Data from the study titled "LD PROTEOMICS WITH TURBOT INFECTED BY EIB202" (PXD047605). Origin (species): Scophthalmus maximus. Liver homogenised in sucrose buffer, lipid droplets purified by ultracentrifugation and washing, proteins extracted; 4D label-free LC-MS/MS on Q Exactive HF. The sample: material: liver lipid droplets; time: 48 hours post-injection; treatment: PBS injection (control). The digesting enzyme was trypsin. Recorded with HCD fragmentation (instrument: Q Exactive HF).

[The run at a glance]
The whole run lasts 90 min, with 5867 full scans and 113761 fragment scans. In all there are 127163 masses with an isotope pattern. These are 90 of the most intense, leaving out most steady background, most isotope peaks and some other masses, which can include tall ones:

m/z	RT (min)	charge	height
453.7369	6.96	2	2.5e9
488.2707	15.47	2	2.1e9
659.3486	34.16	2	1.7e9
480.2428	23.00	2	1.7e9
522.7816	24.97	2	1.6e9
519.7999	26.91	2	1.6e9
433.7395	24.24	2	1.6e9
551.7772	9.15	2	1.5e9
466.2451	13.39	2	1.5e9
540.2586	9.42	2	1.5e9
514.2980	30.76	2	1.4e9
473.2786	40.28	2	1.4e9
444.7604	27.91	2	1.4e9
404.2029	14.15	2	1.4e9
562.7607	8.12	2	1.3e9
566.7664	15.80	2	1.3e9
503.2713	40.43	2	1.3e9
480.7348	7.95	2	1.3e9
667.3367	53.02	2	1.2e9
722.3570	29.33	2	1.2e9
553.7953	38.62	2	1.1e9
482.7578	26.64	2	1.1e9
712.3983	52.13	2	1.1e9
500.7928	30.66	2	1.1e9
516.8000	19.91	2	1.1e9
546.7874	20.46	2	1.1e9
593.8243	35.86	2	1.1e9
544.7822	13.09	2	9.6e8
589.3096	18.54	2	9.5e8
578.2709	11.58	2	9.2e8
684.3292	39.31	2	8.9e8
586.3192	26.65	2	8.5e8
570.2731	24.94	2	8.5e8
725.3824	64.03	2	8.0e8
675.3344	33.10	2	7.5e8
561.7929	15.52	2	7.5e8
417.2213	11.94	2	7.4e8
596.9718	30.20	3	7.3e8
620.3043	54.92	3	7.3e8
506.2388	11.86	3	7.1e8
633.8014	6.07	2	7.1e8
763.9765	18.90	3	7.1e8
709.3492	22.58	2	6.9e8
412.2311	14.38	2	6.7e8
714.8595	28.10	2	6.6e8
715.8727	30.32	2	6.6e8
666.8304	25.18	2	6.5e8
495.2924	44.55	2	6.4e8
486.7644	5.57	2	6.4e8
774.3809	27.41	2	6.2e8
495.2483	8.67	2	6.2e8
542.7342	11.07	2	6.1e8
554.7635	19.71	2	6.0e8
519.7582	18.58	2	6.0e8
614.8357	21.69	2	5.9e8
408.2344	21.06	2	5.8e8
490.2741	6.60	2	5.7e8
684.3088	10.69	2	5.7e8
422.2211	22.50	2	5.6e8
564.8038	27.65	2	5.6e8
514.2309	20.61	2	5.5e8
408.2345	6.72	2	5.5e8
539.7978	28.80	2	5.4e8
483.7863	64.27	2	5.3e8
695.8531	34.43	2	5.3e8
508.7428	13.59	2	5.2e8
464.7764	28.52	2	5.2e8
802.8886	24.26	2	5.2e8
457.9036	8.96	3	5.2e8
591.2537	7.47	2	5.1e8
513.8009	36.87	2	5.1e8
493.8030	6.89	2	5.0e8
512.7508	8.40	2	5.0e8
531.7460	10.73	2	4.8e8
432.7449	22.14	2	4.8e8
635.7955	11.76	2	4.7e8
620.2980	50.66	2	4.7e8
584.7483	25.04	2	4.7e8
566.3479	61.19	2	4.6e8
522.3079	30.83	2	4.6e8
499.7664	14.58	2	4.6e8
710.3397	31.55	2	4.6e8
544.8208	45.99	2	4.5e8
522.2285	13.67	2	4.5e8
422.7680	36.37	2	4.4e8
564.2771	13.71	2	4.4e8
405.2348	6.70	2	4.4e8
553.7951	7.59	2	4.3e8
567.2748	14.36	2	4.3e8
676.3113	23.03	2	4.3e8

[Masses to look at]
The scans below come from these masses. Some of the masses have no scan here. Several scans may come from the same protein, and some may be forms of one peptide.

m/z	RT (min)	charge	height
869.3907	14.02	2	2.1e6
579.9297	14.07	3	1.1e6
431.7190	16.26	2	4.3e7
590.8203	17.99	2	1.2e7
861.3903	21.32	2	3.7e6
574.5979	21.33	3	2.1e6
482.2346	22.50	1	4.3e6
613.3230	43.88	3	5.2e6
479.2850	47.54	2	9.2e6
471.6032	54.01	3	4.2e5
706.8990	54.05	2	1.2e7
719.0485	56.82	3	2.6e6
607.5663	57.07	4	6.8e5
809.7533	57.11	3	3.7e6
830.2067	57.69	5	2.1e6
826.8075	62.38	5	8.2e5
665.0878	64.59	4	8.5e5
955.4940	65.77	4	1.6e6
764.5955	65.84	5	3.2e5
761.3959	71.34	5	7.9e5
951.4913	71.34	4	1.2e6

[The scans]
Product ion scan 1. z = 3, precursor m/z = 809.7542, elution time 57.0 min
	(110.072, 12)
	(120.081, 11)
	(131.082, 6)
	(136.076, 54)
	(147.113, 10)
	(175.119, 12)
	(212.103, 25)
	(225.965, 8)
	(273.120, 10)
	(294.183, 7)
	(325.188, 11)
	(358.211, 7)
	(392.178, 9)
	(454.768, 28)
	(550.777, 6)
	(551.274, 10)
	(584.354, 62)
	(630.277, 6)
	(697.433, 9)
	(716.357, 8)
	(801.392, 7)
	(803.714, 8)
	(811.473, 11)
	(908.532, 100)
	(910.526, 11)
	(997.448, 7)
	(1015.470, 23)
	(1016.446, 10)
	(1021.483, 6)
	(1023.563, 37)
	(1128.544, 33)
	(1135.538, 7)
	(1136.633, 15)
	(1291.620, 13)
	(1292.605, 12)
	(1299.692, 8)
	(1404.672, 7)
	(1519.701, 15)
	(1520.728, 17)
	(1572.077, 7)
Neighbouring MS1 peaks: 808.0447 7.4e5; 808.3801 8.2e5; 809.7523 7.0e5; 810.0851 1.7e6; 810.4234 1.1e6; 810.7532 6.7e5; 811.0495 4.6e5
Rank 1: SANLGFSHSNIYLDPNLPNVVR (prob. 90%)
Protein: Putative monoacylglycerol lipase ABHD12-like isoform 3 (LOC118285888, A0A2U9CIS9)
Fragment assignments:
mz,ion
908.532,y8
584.354,y5
136.076,immonium Y
1023.563,y9
1128.544,b11
454.768,y8^2
212.103,int PN
1015.470,b10
1136.633,y10
1519.701,b14
1291.620,b12
175.119,y1
110.072,immonium H
811.473,y7
325.188,int PNL
120.081,immonium F
273.120,b3
392.178,int YLD
697.433,y6
1299.692,y11
997.448,b10-H2O
1404.672,b13
131.082,a2

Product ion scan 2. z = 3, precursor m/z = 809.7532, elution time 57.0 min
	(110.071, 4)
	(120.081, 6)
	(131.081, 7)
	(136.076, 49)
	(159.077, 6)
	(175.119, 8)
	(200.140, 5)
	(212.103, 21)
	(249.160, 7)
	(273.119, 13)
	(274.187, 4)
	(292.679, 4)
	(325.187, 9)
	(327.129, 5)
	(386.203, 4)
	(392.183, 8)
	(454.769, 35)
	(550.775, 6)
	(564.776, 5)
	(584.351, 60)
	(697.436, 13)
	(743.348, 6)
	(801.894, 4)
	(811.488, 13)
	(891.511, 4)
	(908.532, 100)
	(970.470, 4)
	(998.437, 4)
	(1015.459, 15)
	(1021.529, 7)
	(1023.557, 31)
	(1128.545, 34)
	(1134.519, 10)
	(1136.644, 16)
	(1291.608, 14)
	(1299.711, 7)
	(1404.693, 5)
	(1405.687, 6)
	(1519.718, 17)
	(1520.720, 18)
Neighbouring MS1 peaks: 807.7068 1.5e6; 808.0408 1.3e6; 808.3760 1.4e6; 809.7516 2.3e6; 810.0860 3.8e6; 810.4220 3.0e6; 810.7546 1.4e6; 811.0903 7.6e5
Same precursor as scan 1 and at about the same time. Recurring here: that scan's y1, y5, y6, y8, y8^2, y9, y10 and y11.
Rank 1: SANLGFSHSNIYLDPNLPNVVR (prob. 99%)
Protein: Putative monoacylglycerol lipase ABHD12-like isoform 3 (LOC118285888, A0A2U9CIS9)
Fragment assignments:
mz,ion
908.532,y8
584.351,y5
136.076,immonium Y
454.769,y8^2
1128.545,b11
1023.557,y9
212.103,int PN
1520.720,b14 isotope
1519.718,b14
1136.644,y10
1015.459,b10
1291.608,b12
273.119,b3
697.436,y6
325.187,int PNL
392.183,int YLD
175.119,y1
131.081,a2
1299.711,y11
1021.529,y18^2
120.081,immonium F
159.077,b2
1405.687,b13 isotope
564.776,b11^2
1404.693,b13
327.129,int DPN
891.511,y8-NH3
110.071,immonium H
386.203,b4
998.437,b10-NH3
292.679,y5^2
274.187,y2

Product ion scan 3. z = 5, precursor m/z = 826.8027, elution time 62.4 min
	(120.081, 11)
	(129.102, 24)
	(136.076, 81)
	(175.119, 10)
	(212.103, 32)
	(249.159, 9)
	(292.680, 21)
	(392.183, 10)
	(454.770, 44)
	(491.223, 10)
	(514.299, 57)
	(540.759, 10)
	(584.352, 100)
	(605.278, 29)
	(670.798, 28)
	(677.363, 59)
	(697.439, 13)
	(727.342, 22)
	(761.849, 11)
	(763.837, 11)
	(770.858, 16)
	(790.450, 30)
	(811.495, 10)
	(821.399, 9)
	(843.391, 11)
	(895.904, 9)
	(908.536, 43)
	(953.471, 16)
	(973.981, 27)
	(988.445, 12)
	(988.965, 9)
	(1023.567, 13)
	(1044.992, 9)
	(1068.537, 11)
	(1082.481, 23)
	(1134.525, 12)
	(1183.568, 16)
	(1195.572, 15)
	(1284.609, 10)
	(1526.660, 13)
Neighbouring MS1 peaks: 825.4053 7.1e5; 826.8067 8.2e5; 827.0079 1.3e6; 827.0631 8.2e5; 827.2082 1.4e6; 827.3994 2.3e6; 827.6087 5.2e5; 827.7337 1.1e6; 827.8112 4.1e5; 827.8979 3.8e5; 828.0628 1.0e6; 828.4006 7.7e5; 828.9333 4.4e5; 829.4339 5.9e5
Relative to scan 1, the neutral mass is about 1702.74 Da heavier. The peaks in common include scan 1's y1, y5, y6, y8, y8^2 and y9.
Rank 1: KQHNTEDQVEMISYSANLGFSHSNIYLDPNLPNVVR (prob. 90%)
Protein: Putative monoacylglycerol lipase ABHD12-like isoform 3 (LOC118285888, A0A2U9CIS9)
Fragment assignments:
mz,ion
584.352,y5
136.076,immonium Y
454.770,y8^2
908.536,y8
212.103,int PN
605.278,b10^2
670.798,b11^2
727.342,b12^2
292.680,y5^2
770.858,b13^2
1023.567,y9
697.439,y6
988.445,b17^2
843.391,b14-H2O^2
761.849,b13-H2O^2
120.081,b2-H2O^2
491.223,b8^2
392.183,int YLD
175.119,y1
540.759,b9^2
1044.992,b18^2
895.904,b15^2
Probably co-isolated: KFGYDDNLELTDDYLYPELR (3+), giving y4 514.299, y5 677.363, y6 790.450, y8 1068.537, b9 1082.481, y9 1183.568, b10 1195.572, y10 1284.609, b13 1526.660

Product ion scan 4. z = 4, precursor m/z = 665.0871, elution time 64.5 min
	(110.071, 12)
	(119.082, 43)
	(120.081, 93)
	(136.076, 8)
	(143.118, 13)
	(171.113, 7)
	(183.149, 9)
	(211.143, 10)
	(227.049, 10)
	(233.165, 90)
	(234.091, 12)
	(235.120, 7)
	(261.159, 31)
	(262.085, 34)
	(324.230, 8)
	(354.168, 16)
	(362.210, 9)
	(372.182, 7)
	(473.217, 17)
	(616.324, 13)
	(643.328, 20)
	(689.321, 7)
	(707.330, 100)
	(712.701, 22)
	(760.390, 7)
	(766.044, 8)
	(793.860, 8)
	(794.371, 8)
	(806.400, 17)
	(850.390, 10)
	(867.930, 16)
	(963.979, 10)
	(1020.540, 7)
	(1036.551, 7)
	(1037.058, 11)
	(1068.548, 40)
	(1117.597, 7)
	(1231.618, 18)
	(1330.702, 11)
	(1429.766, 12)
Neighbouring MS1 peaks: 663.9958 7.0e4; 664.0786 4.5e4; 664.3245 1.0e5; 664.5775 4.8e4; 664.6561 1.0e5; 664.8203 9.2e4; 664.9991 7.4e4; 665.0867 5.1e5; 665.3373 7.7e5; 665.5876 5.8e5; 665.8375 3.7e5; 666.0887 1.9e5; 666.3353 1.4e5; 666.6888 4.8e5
Rank 1: FLTC[+57.0215]PLLILHAEDDNVVPHHM[+15.9949]GL (prob. 90%)
Protein: Putative monoacylglycerol lipase ABHD12-like isoform 3 (LOC118285888, A0A2U9CIS9)
Fragment assignments:
mz,ion
707.330,y6
120.081,immonium F
233.165,a2
1068.548,y19^2
262.085,int TC[+57.0215]
261.159,b2
712.701,y19^3
643.328,y6-CH4SO
473.217,y4
806.400,y7
867.930,b15-H2O^2
354.168,y6^2
234.091,int TC[+57.0215]-CO
110.071,immonium H
1037.058,y19-CH4SO^2 isotope
850.390,y15^2
211.143,int PL
362.210,b3
183.149,int PL-CO
324.230,int PLL
766.044,y20^3
793.860,y14^2
1036.551,y19-CH4SO^2
171.113,y2-H2O
235.120,int PH

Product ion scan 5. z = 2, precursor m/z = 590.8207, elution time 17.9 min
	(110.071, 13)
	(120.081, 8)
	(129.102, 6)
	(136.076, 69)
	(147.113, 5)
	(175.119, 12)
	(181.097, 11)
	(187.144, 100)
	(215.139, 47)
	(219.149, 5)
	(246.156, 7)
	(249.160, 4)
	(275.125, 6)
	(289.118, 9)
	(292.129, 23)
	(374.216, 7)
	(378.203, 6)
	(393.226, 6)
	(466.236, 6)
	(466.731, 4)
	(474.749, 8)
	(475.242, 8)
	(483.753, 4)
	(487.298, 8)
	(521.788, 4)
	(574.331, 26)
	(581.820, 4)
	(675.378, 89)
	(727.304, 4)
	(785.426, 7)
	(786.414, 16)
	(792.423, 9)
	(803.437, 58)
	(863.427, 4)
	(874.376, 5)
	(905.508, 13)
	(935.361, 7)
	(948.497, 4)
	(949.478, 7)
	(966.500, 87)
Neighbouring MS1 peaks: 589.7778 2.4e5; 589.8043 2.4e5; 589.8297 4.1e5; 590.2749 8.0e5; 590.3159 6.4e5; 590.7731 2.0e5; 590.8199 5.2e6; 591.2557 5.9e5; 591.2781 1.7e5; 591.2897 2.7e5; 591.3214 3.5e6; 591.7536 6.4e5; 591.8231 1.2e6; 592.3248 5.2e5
Rank 1: TLYQTSLQAR (prob. 99%)
Protein: Putative monoacylglycerol lipase ABHD12-like isoform 3 (LOC118285888, A0A2U9CIS9)
Fragment assignments:
mz,ion
187.144,a2
675.378,y6
966.500,y8
136.076,immonium Y
803.437,y7
215.139,b2
574.331,y5
292.129,int YQ
786.414,y7-NH3
175.119,y1
475.242,y8-NH3^2
474.749,y8-H2O^2
487.298,y4
949.478,y8-NH3
374.216,y3
246.156,y2
785.426,y7-H2O
378.203,b3
581.820,p-H2O^2
483.753,y8^2
948.497,y8-H2O

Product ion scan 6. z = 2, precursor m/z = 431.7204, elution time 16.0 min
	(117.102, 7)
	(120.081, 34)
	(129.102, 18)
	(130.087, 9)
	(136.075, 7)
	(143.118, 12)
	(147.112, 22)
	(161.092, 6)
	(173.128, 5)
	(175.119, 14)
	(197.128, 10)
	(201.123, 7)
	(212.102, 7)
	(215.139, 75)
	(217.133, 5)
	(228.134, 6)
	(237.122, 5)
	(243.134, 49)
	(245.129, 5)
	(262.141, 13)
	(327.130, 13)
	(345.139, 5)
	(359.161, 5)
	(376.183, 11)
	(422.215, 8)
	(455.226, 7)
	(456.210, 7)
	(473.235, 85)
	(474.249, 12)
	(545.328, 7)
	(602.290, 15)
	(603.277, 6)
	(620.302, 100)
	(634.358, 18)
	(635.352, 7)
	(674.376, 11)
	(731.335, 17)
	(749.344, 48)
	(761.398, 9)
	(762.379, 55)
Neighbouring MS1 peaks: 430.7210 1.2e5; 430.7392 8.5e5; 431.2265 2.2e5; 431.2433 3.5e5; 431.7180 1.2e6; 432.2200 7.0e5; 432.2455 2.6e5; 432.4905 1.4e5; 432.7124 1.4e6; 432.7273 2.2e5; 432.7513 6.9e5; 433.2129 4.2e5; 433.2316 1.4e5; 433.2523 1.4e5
Rank 1: IEFPNDK (prob. 99%)
Protein: Putative monoacylglycerol lipase ABHD12-like isoform 3 (LOC118285888, A0A2U9CIS9)
Fragment assignments:
mz,ion
620.302,y5
473.235,y4
215.139,a2
243.134,b2
749.344,y6
120.081,immonium F
147.112,y1
129.102,y1-H2O
731.335,y6-H2O
602.290,y5-H2O
327.130,int PND
262.141,y2
376.183,y3
130.087,y1-NH3
456.210,y4-NH3
212.102,int PN
455.226,y4-H2O
603.277,y5-NH3
217.133,int FP-CO
245.129,int FP
359.161,y3-NH3
237.122,y4^2

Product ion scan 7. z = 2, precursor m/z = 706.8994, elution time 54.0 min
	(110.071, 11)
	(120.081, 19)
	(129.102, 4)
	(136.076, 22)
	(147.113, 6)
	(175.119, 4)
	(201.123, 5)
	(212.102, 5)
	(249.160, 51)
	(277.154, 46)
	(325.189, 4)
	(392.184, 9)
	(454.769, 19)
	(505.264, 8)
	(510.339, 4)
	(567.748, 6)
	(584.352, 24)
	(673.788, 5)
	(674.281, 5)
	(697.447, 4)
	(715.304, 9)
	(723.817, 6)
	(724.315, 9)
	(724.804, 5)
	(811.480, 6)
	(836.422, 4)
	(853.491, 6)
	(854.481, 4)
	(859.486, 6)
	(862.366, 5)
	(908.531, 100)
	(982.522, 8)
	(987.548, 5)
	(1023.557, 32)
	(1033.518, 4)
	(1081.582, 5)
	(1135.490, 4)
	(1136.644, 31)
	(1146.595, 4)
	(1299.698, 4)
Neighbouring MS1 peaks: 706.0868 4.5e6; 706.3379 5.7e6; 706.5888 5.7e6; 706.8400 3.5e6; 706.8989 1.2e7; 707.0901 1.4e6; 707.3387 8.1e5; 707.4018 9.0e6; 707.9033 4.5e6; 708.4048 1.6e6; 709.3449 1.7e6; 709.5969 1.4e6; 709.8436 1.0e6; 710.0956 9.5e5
Against scan 2, this peptide measures about 1014.45 Da lighter. The peaks in common include scan 2's y1, y5, y8, y8^2, y9, y10 and y11. Shifted by that mass: that scan's b12 to 277.154 (b2 here), b14 to 505.264 (b4 here).
Rank 1: IYLDPNLPNVVR (prob. 99%)
Protein: Putative monoacylglycerol lipase ABHD12-like isoform 3 (LOC118285888, A0A2U9CIS9)
Fragment assignments:
mz,ion
908.531,y8
249.160,a2
277.154,b2
1023.557,y9
1136.644,y10
584.352,y5
136.076,immonium Y
454.769,y8^2
392.184,int YLD
505.264,b4
811.480,y7
212.102,int PN
175.119,y1
1299.698,y11
325.189,int PNL

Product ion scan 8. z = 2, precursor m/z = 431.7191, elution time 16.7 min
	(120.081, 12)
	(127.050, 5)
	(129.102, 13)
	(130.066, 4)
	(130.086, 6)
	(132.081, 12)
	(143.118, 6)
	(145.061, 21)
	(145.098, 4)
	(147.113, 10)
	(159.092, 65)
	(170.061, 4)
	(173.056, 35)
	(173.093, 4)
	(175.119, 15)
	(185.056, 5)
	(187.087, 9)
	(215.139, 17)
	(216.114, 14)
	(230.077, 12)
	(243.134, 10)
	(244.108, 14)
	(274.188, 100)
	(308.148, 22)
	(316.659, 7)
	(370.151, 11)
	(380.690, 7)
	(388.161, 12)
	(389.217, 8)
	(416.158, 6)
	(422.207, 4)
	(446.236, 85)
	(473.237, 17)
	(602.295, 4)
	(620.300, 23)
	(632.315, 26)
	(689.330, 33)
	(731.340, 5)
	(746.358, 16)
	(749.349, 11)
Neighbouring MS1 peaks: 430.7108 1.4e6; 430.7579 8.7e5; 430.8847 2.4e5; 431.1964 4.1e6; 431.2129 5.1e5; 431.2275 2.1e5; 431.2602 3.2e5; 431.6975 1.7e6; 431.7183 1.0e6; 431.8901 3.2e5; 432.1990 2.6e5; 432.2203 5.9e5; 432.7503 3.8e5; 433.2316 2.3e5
The same precursor as scan 6. Recurring here: scan 6's b2, y1, y4, y5 and y6.
Rank 1: IEFPNDK (prob. 99%)
Protein: Putative monoacylglycerol lipase ABHD12-like isoform 3 (LOC118285888, A0A2U9CIS9)
Fragment assignments:
mz,ion
620.300,y5
473.237,y4
215.139,a2
129.102,y1-H2O
120.081,immonium F
749.349,y6
147.113,y1
243.134,b2
130.086,y1-NH3
731.340,y6-H2O
602.295,y5-H2O

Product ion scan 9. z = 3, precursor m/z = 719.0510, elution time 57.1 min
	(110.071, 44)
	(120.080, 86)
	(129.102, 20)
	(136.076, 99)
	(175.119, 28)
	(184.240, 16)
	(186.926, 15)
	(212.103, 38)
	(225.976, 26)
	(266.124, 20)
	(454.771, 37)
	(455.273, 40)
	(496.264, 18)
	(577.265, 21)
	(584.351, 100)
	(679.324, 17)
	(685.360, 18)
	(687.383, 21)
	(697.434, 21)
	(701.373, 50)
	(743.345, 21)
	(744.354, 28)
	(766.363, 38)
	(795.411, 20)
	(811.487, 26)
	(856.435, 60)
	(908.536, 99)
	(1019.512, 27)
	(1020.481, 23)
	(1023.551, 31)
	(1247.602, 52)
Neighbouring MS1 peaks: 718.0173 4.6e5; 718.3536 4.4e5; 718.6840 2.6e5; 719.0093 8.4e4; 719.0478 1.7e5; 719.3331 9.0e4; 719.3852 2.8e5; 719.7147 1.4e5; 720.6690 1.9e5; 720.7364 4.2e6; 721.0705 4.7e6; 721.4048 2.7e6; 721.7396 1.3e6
Relative to scan 2, this peptide measures about 272.11 Da lighter. Shared peaks include that scan's y1, y5, y6, y8, y8^2 and y9. Shifted by that mass: scan 2's b10 to 743.345 (b7 here), b11 to 856.435 (b8 here), b12 to 1019.512 (b9 here), b14 to 1247.602 (b11 here).
Rank 1: LGFSHSNIYLDPNLPNVVR (prob. 99%)
Protein: Putative monoacylglycerol lipase ABHD12-like isoform 3 (LOC118285888, A0A2U9CIS9)
Fragment assignments:
mz,ion
584.351,y5
136.076,immonium Y
908.536,y8
120.080,immonium F
856.435,b8
1247.602,b11
110.071,immonium H
455.273,y8^2 isotope
212.103,int PN
454.771,y8^2
1023.551,y9
175.119,y1
1019.512,b9
811.487,y7
697.434,y6
743.345,b7

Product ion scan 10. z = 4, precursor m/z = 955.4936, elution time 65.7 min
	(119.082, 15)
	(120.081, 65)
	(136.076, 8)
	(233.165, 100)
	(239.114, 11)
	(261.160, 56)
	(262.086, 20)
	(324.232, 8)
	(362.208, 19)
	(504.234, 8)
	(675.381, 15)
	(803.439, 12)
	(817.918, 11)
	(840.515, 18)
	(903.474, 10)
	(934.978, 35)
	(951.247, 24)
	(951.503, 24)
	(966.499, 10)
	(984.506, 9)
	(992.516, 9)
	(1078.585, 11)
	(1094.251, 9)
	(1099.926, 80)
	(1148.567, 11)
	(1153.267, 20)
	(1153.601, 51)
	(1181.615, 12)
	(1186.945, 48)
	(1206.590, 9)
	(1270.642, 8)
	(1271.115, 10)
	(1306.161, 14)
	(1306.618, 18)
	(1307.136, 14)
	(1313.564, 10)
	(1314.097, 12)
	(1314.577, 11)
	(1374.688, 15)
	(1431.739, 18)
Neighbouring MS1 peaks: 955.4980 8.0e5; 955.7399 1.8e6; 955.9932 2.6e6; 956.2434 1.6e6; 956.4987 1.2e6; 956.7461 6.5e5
Compared with scan 4, the neutral mass is about 1161.63 Da heavier. The peaks in common include that scan's b2 and b3. Moved by the same mass, divided by the ion's charge: that scan's y6^2 to 934.978 (y16^2 here), y14^2 to 1374.688 (y24^2 here), y19^3 to 1099.926 (y29^3 here), y20^3 to 1153.267 (y30^3 here).
Rank 1: FLTC[+57.0215]PLLILHAEDDNVVPHHM[+15.9949]GLTLYQTSLQAR (prob. 90%)
Protein: Putative monoacylglycerol lipase ABHD12-like isoform 3 (LOC118285888, A0A2U9CIS9)
Fragment assignments:
mz,ion
233.165,a2
1099.926,y29^3
120.081,immonium F
261.160,b2
1153.601,y30^3 isotope
1186.945,y31^3
934.978,y16^2
951.247,p-NH3^4
951.503,p-NH3^4 isotope
1153.267,y30^3
262.086,int TC[+57.0215]
362.208,b3
675.381,y6
1374.688,y24^2
803.439,y7
1148.567,y20^2
817.918,y14^2
966.499,y8
984.506,y17^2
136.076,immonium Y
504.234,b4-H2O

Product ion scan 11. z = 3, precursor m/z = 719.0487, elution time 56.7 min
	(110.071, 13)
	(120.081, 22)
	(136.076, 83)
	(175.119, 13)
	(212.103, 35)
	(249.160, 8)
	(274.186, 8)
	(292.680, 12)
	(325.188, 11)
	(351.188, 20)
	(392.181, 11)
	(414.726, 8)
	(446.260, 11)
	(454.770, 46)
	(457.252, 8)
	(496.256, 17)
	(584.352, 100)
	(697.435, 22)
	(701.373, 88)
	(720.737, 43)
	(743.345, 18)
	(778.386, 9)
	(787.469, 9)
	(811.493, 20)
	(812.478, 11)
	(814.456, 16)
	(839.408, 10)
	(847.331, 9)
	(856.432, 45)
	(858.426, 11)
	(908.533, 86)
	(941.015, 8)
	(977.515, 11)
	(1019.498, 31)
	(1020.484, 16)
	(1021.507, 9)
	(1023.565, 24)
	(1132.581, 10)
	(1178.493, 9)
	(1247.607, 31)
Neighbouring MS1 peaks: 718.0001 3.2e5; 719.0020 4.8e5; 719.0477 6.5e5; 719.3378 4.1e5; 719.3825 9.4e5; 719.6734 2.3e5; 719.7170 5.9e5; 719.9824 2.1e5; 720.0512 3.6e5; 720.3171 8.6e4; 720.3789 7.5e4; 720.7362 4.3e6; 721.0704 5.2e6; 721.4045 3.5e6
Same precursor as scan 9 and at about the same time. The peaks in common include scan 9's b9, b11, y1, y5, y6, y8, y8^2 and y9.
Rank 1: LGFSHSNIYLDPNLPNVVR (prob. 99%)
Protein: Putative monoacylglycerol lipase ABHD12-like isoform 3 (LOC118285888, A0A2U9CIS9)
Fragment assignments:
mz,ion
584.352,y5
908.533,y8
136.076,immonium Y
454.770,y8^2
856.432,b8
212.103,int PN
1019.498,b9
1247.607,b11
1023.565,y9
697.435,y6
120.081,immonium F
743.345,b7
110.071,immonium H
175.119,y1
292.680,y5^2
325.188,int PNL
392.181,int YLD
446.260,y8-NH3^2
1132.581,b10
839.408,b8-NH3
274.186,y2

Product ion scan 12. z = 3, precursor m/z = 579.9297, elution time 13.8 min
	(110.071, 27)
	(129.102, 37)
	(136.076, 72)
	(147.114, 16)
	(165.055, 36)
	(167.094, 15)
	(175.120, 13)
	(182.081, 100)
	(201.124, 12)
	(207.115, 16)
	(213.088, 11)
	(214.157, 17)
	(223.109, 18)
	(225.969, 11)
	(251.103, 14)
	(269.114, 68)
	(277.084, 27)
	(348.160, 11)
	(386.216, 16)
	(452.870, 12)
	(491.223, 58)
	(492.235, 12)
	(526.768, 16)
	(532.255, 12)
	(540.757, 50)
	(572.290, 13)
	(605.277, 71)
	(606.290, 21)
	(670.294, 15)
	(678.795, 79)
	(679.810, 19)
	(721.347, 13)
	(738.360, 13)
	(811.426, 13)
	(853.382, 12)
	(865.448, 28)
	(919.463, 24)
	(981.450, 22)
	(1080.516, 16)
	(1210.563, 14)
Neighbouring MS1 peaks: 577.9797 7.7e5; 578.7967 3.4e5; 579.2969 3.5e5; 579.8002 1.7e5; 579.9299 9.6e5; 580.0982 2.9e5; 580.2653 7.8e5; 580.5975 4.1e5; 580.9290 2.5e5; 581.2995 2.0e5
Relative to scan 3, this peptide measures about 2392.21 Da lighter. The peaks in common include that scan's b8^2, b9^2 and b10^2.
Rank 1: KQHNTEDQVEM[+15.9949]ISY (prob. 99%)
Protein: Putative monoacylglycerol lipase ABHD12-like isoform 3 (LOC118285888, A0A2U9CIS9)
Fragment assignments:
mz,ion
182.081,y1
678.795,b11^2
136.076,immonium Y
605.277,b10^2
269.114,y2
491.223,b8^2
540.757,b9^2
110.071,immonium H
277.084,int EM[+15.9949]
981.450,b8
1080.516,b9
251.103,y2-H2O
738.360,b6
853.382,b7
201.124,int IS
348.160,int M[+15.9949]IS

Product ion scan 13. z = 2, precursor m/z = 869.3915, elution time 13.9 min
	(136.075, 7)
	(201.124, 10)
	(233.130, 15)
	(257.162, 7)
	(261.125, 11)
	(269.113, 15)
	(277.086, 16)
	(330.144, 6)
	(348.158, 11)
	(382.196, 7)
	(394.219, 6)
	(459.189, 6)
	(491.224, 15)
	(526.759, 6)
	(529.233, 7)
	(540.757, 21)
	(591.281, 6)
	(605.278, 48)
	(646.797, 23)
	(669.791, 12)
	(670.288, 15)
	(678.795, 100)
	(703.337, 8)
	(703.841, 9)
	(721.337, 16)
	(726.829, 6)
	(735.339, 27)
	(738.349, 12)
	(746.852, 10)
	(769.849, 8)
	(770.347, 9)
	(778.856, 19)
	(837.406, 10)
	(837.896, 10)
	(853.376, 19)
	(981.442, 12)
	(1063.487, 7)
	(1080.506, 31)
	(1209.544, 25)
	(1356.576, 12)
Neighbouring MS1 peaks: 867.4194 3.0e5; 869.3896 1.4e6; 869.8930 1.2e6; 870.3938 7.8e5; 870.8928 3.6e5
Same neutral mass as scan 12, in a different charge state and at about the same time. Recurring here: scan 12's b7, b8, b8^2, b9, b9^2, b10^2, b11^2 and y2.
Rank 1: KQHNTEDQVEM[+15.9949]ISY (prob. 99%)
Protein: Putative monoacylglycerol lipase ABHD12-like isoform 3 (LOC118285888, A0A2U9CIS9)
Fragment assignments:
mz,ion
678.795,b11^2
605.278,b10^2
1080.506,b9
735.339,b12^2
1209.544,b10
540.757,b9^2
778.856,b13^2
853.376,b7
721.337,b6-NH3
277.086,int EM[+15.9949]
491.224,b8^2
670.288,b11-NH3^2
233.130,int M[+15.9949]I-CO
269.113,y2
738.349,b6
981.442,b8
669.791,b11-H2O^2
1356.576,b11
348.158,int M[+15.9949]IS
261.125,int M[+15.9949]I
201.124,int IS
770.347,b13-NH3^2
769.849,b13-H2O^2
136.075,immonium Y
1063.487,b9-NH3
529.233,y4
382.196,y3
257.162,b2
394.219,b3
726.829,b12-NH3^2

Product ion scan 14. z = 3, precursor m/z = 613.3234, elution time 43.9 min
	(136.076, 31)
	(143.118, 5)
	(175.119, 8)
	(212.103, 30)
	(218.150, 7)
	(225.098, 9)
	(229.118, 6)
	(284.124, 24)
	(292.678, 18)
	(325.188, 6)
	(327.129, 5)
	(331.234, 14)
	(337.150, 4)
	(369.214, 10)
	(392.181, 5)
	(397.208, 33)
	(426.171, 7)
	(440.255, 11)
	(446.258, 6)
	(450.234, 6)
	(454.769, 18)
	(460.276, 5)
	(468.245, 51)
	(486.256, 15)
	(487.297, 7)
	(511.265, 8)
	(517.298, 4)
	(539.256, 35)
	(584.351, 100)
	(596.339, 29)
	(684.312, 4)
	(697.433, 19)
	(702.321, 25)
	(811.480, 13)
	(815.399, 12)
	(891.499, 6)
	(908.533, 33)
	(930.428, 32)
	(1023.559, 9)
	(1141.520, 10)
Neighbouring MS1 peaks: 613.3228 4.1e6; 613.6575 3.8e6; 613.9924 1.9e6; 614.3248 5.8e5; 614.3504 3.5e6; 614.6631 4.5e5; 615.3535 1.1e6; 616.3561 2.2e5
Compared with scan 11, the neutral mass is about 317.18 Da lighter. The peaks in common include scan 11's y1, y5, y5^2, y6, y8, y8^2 and y9. Shifted by that mass: that scan's b7 to 426.171 (b4 here), b8 to 539.256 (b5 here), b9 to 702.321 (b6 here), b10 to 815.399 (b7 here), b11 to 930.428 (b8 here).
Rank 1: SHSNIYLDPNLPNVVR (prob. 99%)
Protein: Putative monoacylglycerol lipase ABHD12-like isoform 3 (LOC118285888, A0A2U9CIS9)
Fragment assignments:
mz,ion
584.351,y5
539.256,b5
908.533,y8
930.428,b8
136.076,immonium Y
212.103,int PN
702.321,b6
697.433,y6
454.769,y8^2
292.678,y5^2
811.480,y7
815.399,b7
1141.520,b10
225.098,b2
1023.559,y9
511.265,a5
175.119,y1
426.171,b4
487.297,y4
325.188,int PNL
891.499,y8-NH3
446.258,y8-NH3^2
229.118,int LD
392.181,int YLD
327.129,int DPN
684.312,b6-H2O

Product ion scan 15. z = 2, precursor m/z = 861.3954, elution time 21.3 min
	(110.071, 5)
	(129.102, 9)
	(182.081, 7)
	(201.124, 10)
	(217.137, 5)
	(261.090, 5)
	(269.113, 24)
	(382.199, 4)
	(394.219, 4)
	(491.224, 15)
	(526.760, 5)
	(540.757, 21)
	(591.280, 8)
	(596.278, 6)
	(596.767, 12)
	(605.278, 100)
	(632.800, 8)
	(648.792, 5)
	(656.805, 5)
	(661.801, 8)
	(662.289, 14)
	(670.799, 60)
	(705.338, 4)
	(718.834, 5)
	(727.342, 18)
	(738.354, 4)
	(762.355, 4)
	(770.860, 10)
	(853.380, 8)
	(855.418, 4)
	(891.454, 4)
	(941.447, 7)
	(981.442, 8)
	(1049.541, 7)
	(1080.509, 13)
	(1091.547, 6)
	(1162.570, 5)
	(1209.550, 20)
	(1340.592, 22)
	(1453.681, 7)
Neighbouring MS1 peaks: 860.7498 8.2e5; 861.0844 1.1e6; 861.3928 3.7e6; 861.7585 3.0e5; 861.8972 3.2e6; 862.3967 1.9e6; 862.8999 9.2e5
Compared with scan 12, the neutral mass is about 15.99 Da lighter. Shared peaks include that scan's b7, b8, b8^2, b9, b9^2, b10^2, y1 and y2. Shifted by that mass, divided by the ion's charge: scan 12's b11^2 to 670.799.
Rank 1: KQHNTEDQVEMISY (prob. 99%)
Protein: Putative monoacylglycerol lipase ABHD12-like isoform 3 (LOC118285888, A0A2U9CIS9)
Fragment assignments:
mz,ion
605.278,b10^2
670.799,b11^2
269.113,y2
1340.592,b11
540.757,b9^2
1209.550,b10
727.342,b12^2
491.224,b8^2
662.289,b11-NH3^2
1080.509,b9
596.767,b10-NH3^2
201.124,int IS
770.860,b13^2
661.801,b11-H2O^2
981.442,b8
853.380,b7
182.081,y1
1453.681,b12
596.278,b10-H2O^2
110.071,immonium H
261.090,int EM
718.834,b12-NH3^2
382.199,y3
394.219,b3
738.354,b6

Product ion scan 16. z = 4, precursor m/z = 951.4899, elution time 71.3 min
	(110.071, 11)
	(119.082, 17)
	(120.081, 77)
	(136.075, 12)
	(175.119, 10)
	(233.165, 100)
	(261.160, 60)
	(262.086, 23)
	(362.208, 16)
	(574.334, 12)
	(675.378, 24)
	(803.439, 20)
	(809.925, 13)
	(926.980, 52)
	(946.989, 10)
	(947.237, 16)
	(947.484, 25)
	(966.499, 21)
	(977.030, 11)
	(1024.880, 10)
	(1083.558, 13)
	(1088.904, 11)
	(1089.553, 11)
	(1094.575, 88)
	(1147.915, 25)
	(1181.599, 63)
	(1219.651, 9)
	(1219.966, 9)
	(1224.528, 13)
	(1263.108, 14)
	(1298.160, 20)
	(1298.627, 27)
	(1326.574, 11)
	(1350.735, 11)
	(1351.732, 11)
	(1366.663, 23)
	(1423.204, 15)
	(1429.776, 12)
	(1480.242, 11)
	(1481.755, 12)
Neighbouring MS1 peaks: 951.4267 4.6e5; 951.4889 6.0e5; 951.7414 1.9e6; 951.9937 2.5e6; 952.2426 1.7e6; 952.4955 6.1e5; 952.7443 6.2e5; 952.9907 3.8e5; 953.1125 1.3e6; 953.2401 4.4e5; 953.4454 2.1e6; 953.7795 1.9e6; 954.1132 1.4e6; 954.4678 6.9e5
Relative to scan 10, this peptide measures about 16.01 Da lighter. Recurring here: scan 10's b2, b3, y6, y7 and y8. Moved by the same mass, divided by the ion's charge: that scan's y14^2 to 809.925, y16^2 to 926.980, y24^2 to 1366.663, y29^3 to 1094.575, y30^3 to 1147.915.
Rank 1: FLTC[+57.0215]PLLILHAEDDNVVPHHMGLTLYQTSLQAR (prob. 90%)
Protein: Putative monoacylglycerol lipase ABHD12-like isoform 3 (LOC118285888, A0A2U9CIS9)
Fragment assignments:
mz,ion
233.165,a2
1094.575,y29^3
120.081,immonium F
1181.599,y31^3
261.160,b2
926.980,y16^2
947.484,p-NH3^4 isotope
1147.915,y30^3
675.378,y6
1366.663,y24^2
262.086,int TC[+57.0215]
966.499,y8
803.439,y7
947.237,p-NH3^4
362.208,b3
1423.204,y25^2
809.925,y14^2
136.075,immonium Y
574.334,y5
1351.732,y12 isotope
110.071,immonium H
1350.735,y12
946.989,p-H2O^4
175.119,y1

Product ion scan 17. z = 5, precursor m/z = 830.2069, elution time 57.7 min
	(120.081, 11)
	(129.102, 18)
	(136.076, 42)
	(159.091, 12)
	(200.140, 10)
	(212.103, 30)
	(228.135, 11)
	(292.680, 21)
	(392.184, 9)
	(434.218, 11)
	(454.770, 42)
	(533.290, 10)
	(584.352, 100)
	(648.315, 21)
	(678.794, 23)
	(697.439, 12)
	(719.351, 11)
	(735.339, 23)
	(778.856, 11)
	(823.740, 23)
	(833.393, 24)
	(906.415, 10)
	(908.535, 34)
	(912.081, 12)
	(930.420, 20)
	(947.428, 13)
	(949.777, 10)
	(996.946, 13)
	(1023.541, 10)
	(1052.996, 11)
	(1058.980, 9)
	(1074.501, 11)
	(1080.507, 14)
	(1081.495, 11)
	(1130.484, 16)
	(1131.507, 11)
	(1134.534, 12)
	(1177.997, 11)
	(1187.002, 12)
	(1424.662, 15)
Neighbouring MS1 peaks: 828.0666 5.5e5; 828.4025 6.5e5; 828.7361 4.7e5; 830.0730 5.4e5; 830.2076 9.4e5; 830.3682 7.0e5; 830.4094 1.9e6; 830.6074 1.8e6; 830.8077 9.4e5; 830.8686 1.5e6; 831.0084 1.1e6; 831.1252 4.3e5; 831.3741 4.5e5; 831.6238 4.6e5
Rank 1: KQHNTEDQVEM[+15.9949]ISYSANLGFSHSNIYLDPNLPNVVR picked at isotope +1 (prob. 75%) or KQHNTEDQVEM[+15.9949]ISYSANLGFSHSN[+0.9840]IYLDPNLPNVVR (prob. 10%)
The extra dalton could be deamidation or an isotope peak.
Protein: Putative monoacylglycerol lipase ABHD12-like isoform 3 (LOC118285888, A0A2U9CIS9)
Fragment assignments for the leading candidate:
mz,ion
584.352,y5
136.076,immonium Y
454.770,y8^2
908.535,y8
212.103,int PN
678.794,b11^2
735.339,b12^2
292.680,y5^2
930.420,b16-H2O^2
1080.507,b9
912.081,b24^3
697.439,y6
778.856,b13^2
1052.996,b18^2
120.081,b2-H2O^2
228.135,int QV
1081.495,b19^2
949.777,b25^3
200.140,int QV-CO
392.184,int YLD

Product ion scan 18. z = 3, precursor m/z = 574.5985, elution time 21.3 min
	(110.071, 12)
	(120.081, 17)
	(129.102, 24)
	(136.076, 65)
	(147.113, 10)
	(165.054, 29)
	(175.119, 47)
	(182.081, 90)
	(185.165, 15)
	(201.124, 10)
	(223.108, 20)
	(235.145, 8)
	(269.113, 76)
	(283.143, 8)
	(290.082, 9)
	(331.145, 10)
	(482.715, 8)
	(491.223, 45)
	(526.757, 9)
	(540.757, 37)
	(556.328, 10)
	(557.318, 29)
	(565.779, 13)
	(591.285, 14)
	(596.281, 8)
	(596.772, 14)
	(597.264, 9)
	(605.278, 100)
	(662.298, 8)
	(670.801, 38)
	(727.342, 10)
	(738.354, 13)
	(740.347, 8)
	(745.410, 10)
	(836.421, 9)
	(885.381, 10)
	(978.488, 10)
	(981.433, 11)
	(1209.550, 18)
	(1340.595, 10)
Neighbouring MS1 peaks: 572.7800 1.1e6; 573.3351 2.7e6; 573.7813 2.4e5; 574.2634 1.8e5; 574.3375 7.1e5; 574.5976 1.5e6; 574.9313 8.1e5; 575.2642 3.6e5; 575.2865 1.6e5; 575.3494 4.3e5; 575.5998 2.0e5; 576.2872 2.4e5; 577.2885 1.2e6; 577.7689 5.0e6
The same neutral mass as scan 15, at another charge and at about the same time. The peaks in common include that scan's b9^2, b10, b10^2, b11, b11^2, b12^2, y1 and y2.
Rank 1: KQHNTEDQVEMISY (prob. 99%)
Protein: Putative monoacylglycerol lipase ABHD12-like isoform 3 (LOC118285888, A0A2U9CIS9)
Fragment assignments:
mz,ion
605.278,b10^2
182.081,y1
269.113,y2
136.076,immonium Y
491.223,b8^2
670.801,b11^2
540.757,b9^2
1209.550,b10
120.081,b2-H2O^2
596.772,b10-NH3^2
738.354,b6
110.071,immonium H
981.433,b8
1340.595,b11
201.124,int IS
727.342,b12^2
482.715,b8-NH3^2

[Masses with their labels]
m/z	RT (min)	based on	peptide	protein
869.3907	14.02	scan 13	KQHNTEDQVEM[+15.9949]ISY	Putative monoacylglycerol lipase ABHD12-like isoform 3 (A0A2U9CIS9)
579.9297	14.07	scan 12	KQHNTEDQVEM[+15.9949]ISY	Putative monoacylglycerol lipase ABHD12-like isoform 3 (A0A2U9CIS9)
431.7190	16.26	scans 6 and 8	IEFPNDK	Putative monoacylglycerol lipase ABHD12-like isoform 3 (A0A2U9CIS9)
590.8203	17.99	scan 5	TLYQTSLQAR	Putative monoacylglycerol lipase ABHD12-like isoform 3 (A0A2U9CIS9)
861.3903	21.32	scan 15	KQHNTEDQVEMISY	Putative monoacylglycerol lipase ABHD12-like isoform 3 (A0A2U9CIS9)
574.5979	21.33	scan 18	KQHNTEDQVEMISY	Putative monoacylglycerol lipase ABHD12-like isoform 3 (A0A2U9CIS9)
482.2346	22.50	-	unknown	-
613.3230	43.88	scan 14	SHSNIYLDPNLPNVVR	Putative monoacylglycerol lipase ABHD12-like isoform 3 (A0A2U9CIS9)
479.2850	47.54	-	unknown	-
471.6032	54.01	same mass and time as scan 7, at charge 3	IYLDPNLPNVVR	Putative monoacylglycerol lipase ABHD12-like isoform 3 (A0A2U9CIS9)
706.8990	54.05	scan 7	IYLDPNLPNVVR	Putative monoacylglycerol lipase ABHD12-like isoform 3 (A0A2U9CIS9)
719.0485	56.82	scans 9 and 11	LGFSHSNIYLDPNLPNVVR	Putative monoacylglycerol lipase ABHD12-like isoform 3 (A0A2U9CIS9)
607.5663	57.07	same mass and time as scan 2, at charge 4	SANLGFSHSNIYLDPNLPNVVR	Putative monoacylglycerol lipase ABHD12-like isoform 3 (A0A2U9CIS9)
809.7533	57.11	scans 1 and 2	SANLGFSHSNIYLDPNLPNVVR	Putative monoacylglycerol lipase ABHD12-like isoform 3 (A0A2U9CIS9)
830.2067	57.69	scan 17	KQHNTEDQVEM[+15.9949]ISYSANLGFSHSNIYLDPNLPNVVR picked at isotope +1 (uncertain)	Putative monoacylglycerol lipase ABHD12-like isoform 3 (A0A2U9CIS9)
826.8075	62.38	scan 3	KQHNTEDQVEMISYSANLGFSHSNIYLDPNLPNVVR	Putative monoacylglycerol lipase ABHD12-like isoform 3 (A0A2U9CIS9)
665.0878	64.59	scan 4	FLTC[+57.0215]PLLILHAEDDNVVPHHM[+15.9949]GL	Putative monoacylglycerol lipase ABHD12-like isoform 3 (A0A2U9CIS9)
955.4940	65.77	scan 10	FLTC[+57.0215]PLLILHAEDDNVVPHHM[+15.9949]GLTLYQTSLQAR	Putative monoacylglycerol lipase ABHD12-like isoform 3 (A0A2U9CIS9)
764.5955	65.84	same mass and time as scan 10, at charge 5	FLTC[+57.0215]PLLILHAEDDNVVPHHM[+15.9949]GLTLYQTSLQAR	Putative monoacylglycerol lipase ABHD12-like isoform 3 (A0A2U9CIS9)
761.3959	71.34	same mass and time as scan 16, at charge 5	FLTC[+57.0215]PLLILHAEDDNVVPHHMGLTLYQTSLQAR	Putative monoacylglycerol lipase ABHD12-like isoform 3 (A0A2U9CIS9)
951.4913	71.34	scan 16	FLTC[+57.0215]PLLILHAEDDNVVPHHMGLTLYQTSLQAR	Putative monoacylglycerol lipase ABHD12-like isoform 3 (A0A2U9CIS9)

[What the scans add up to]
- Scans 1, 2, 3, 4, 5, 6, 7, 8, 9, 10, 11, 12, 13, 14, 15, 16, 17 and 18: 10 peptides of Putative monoacylglycerol lipase ABHD12-like isoform 3 (LOC118285888, A0A2U9CIS9). These scans cover residues 238-244 and 248-316 of its 324 residues.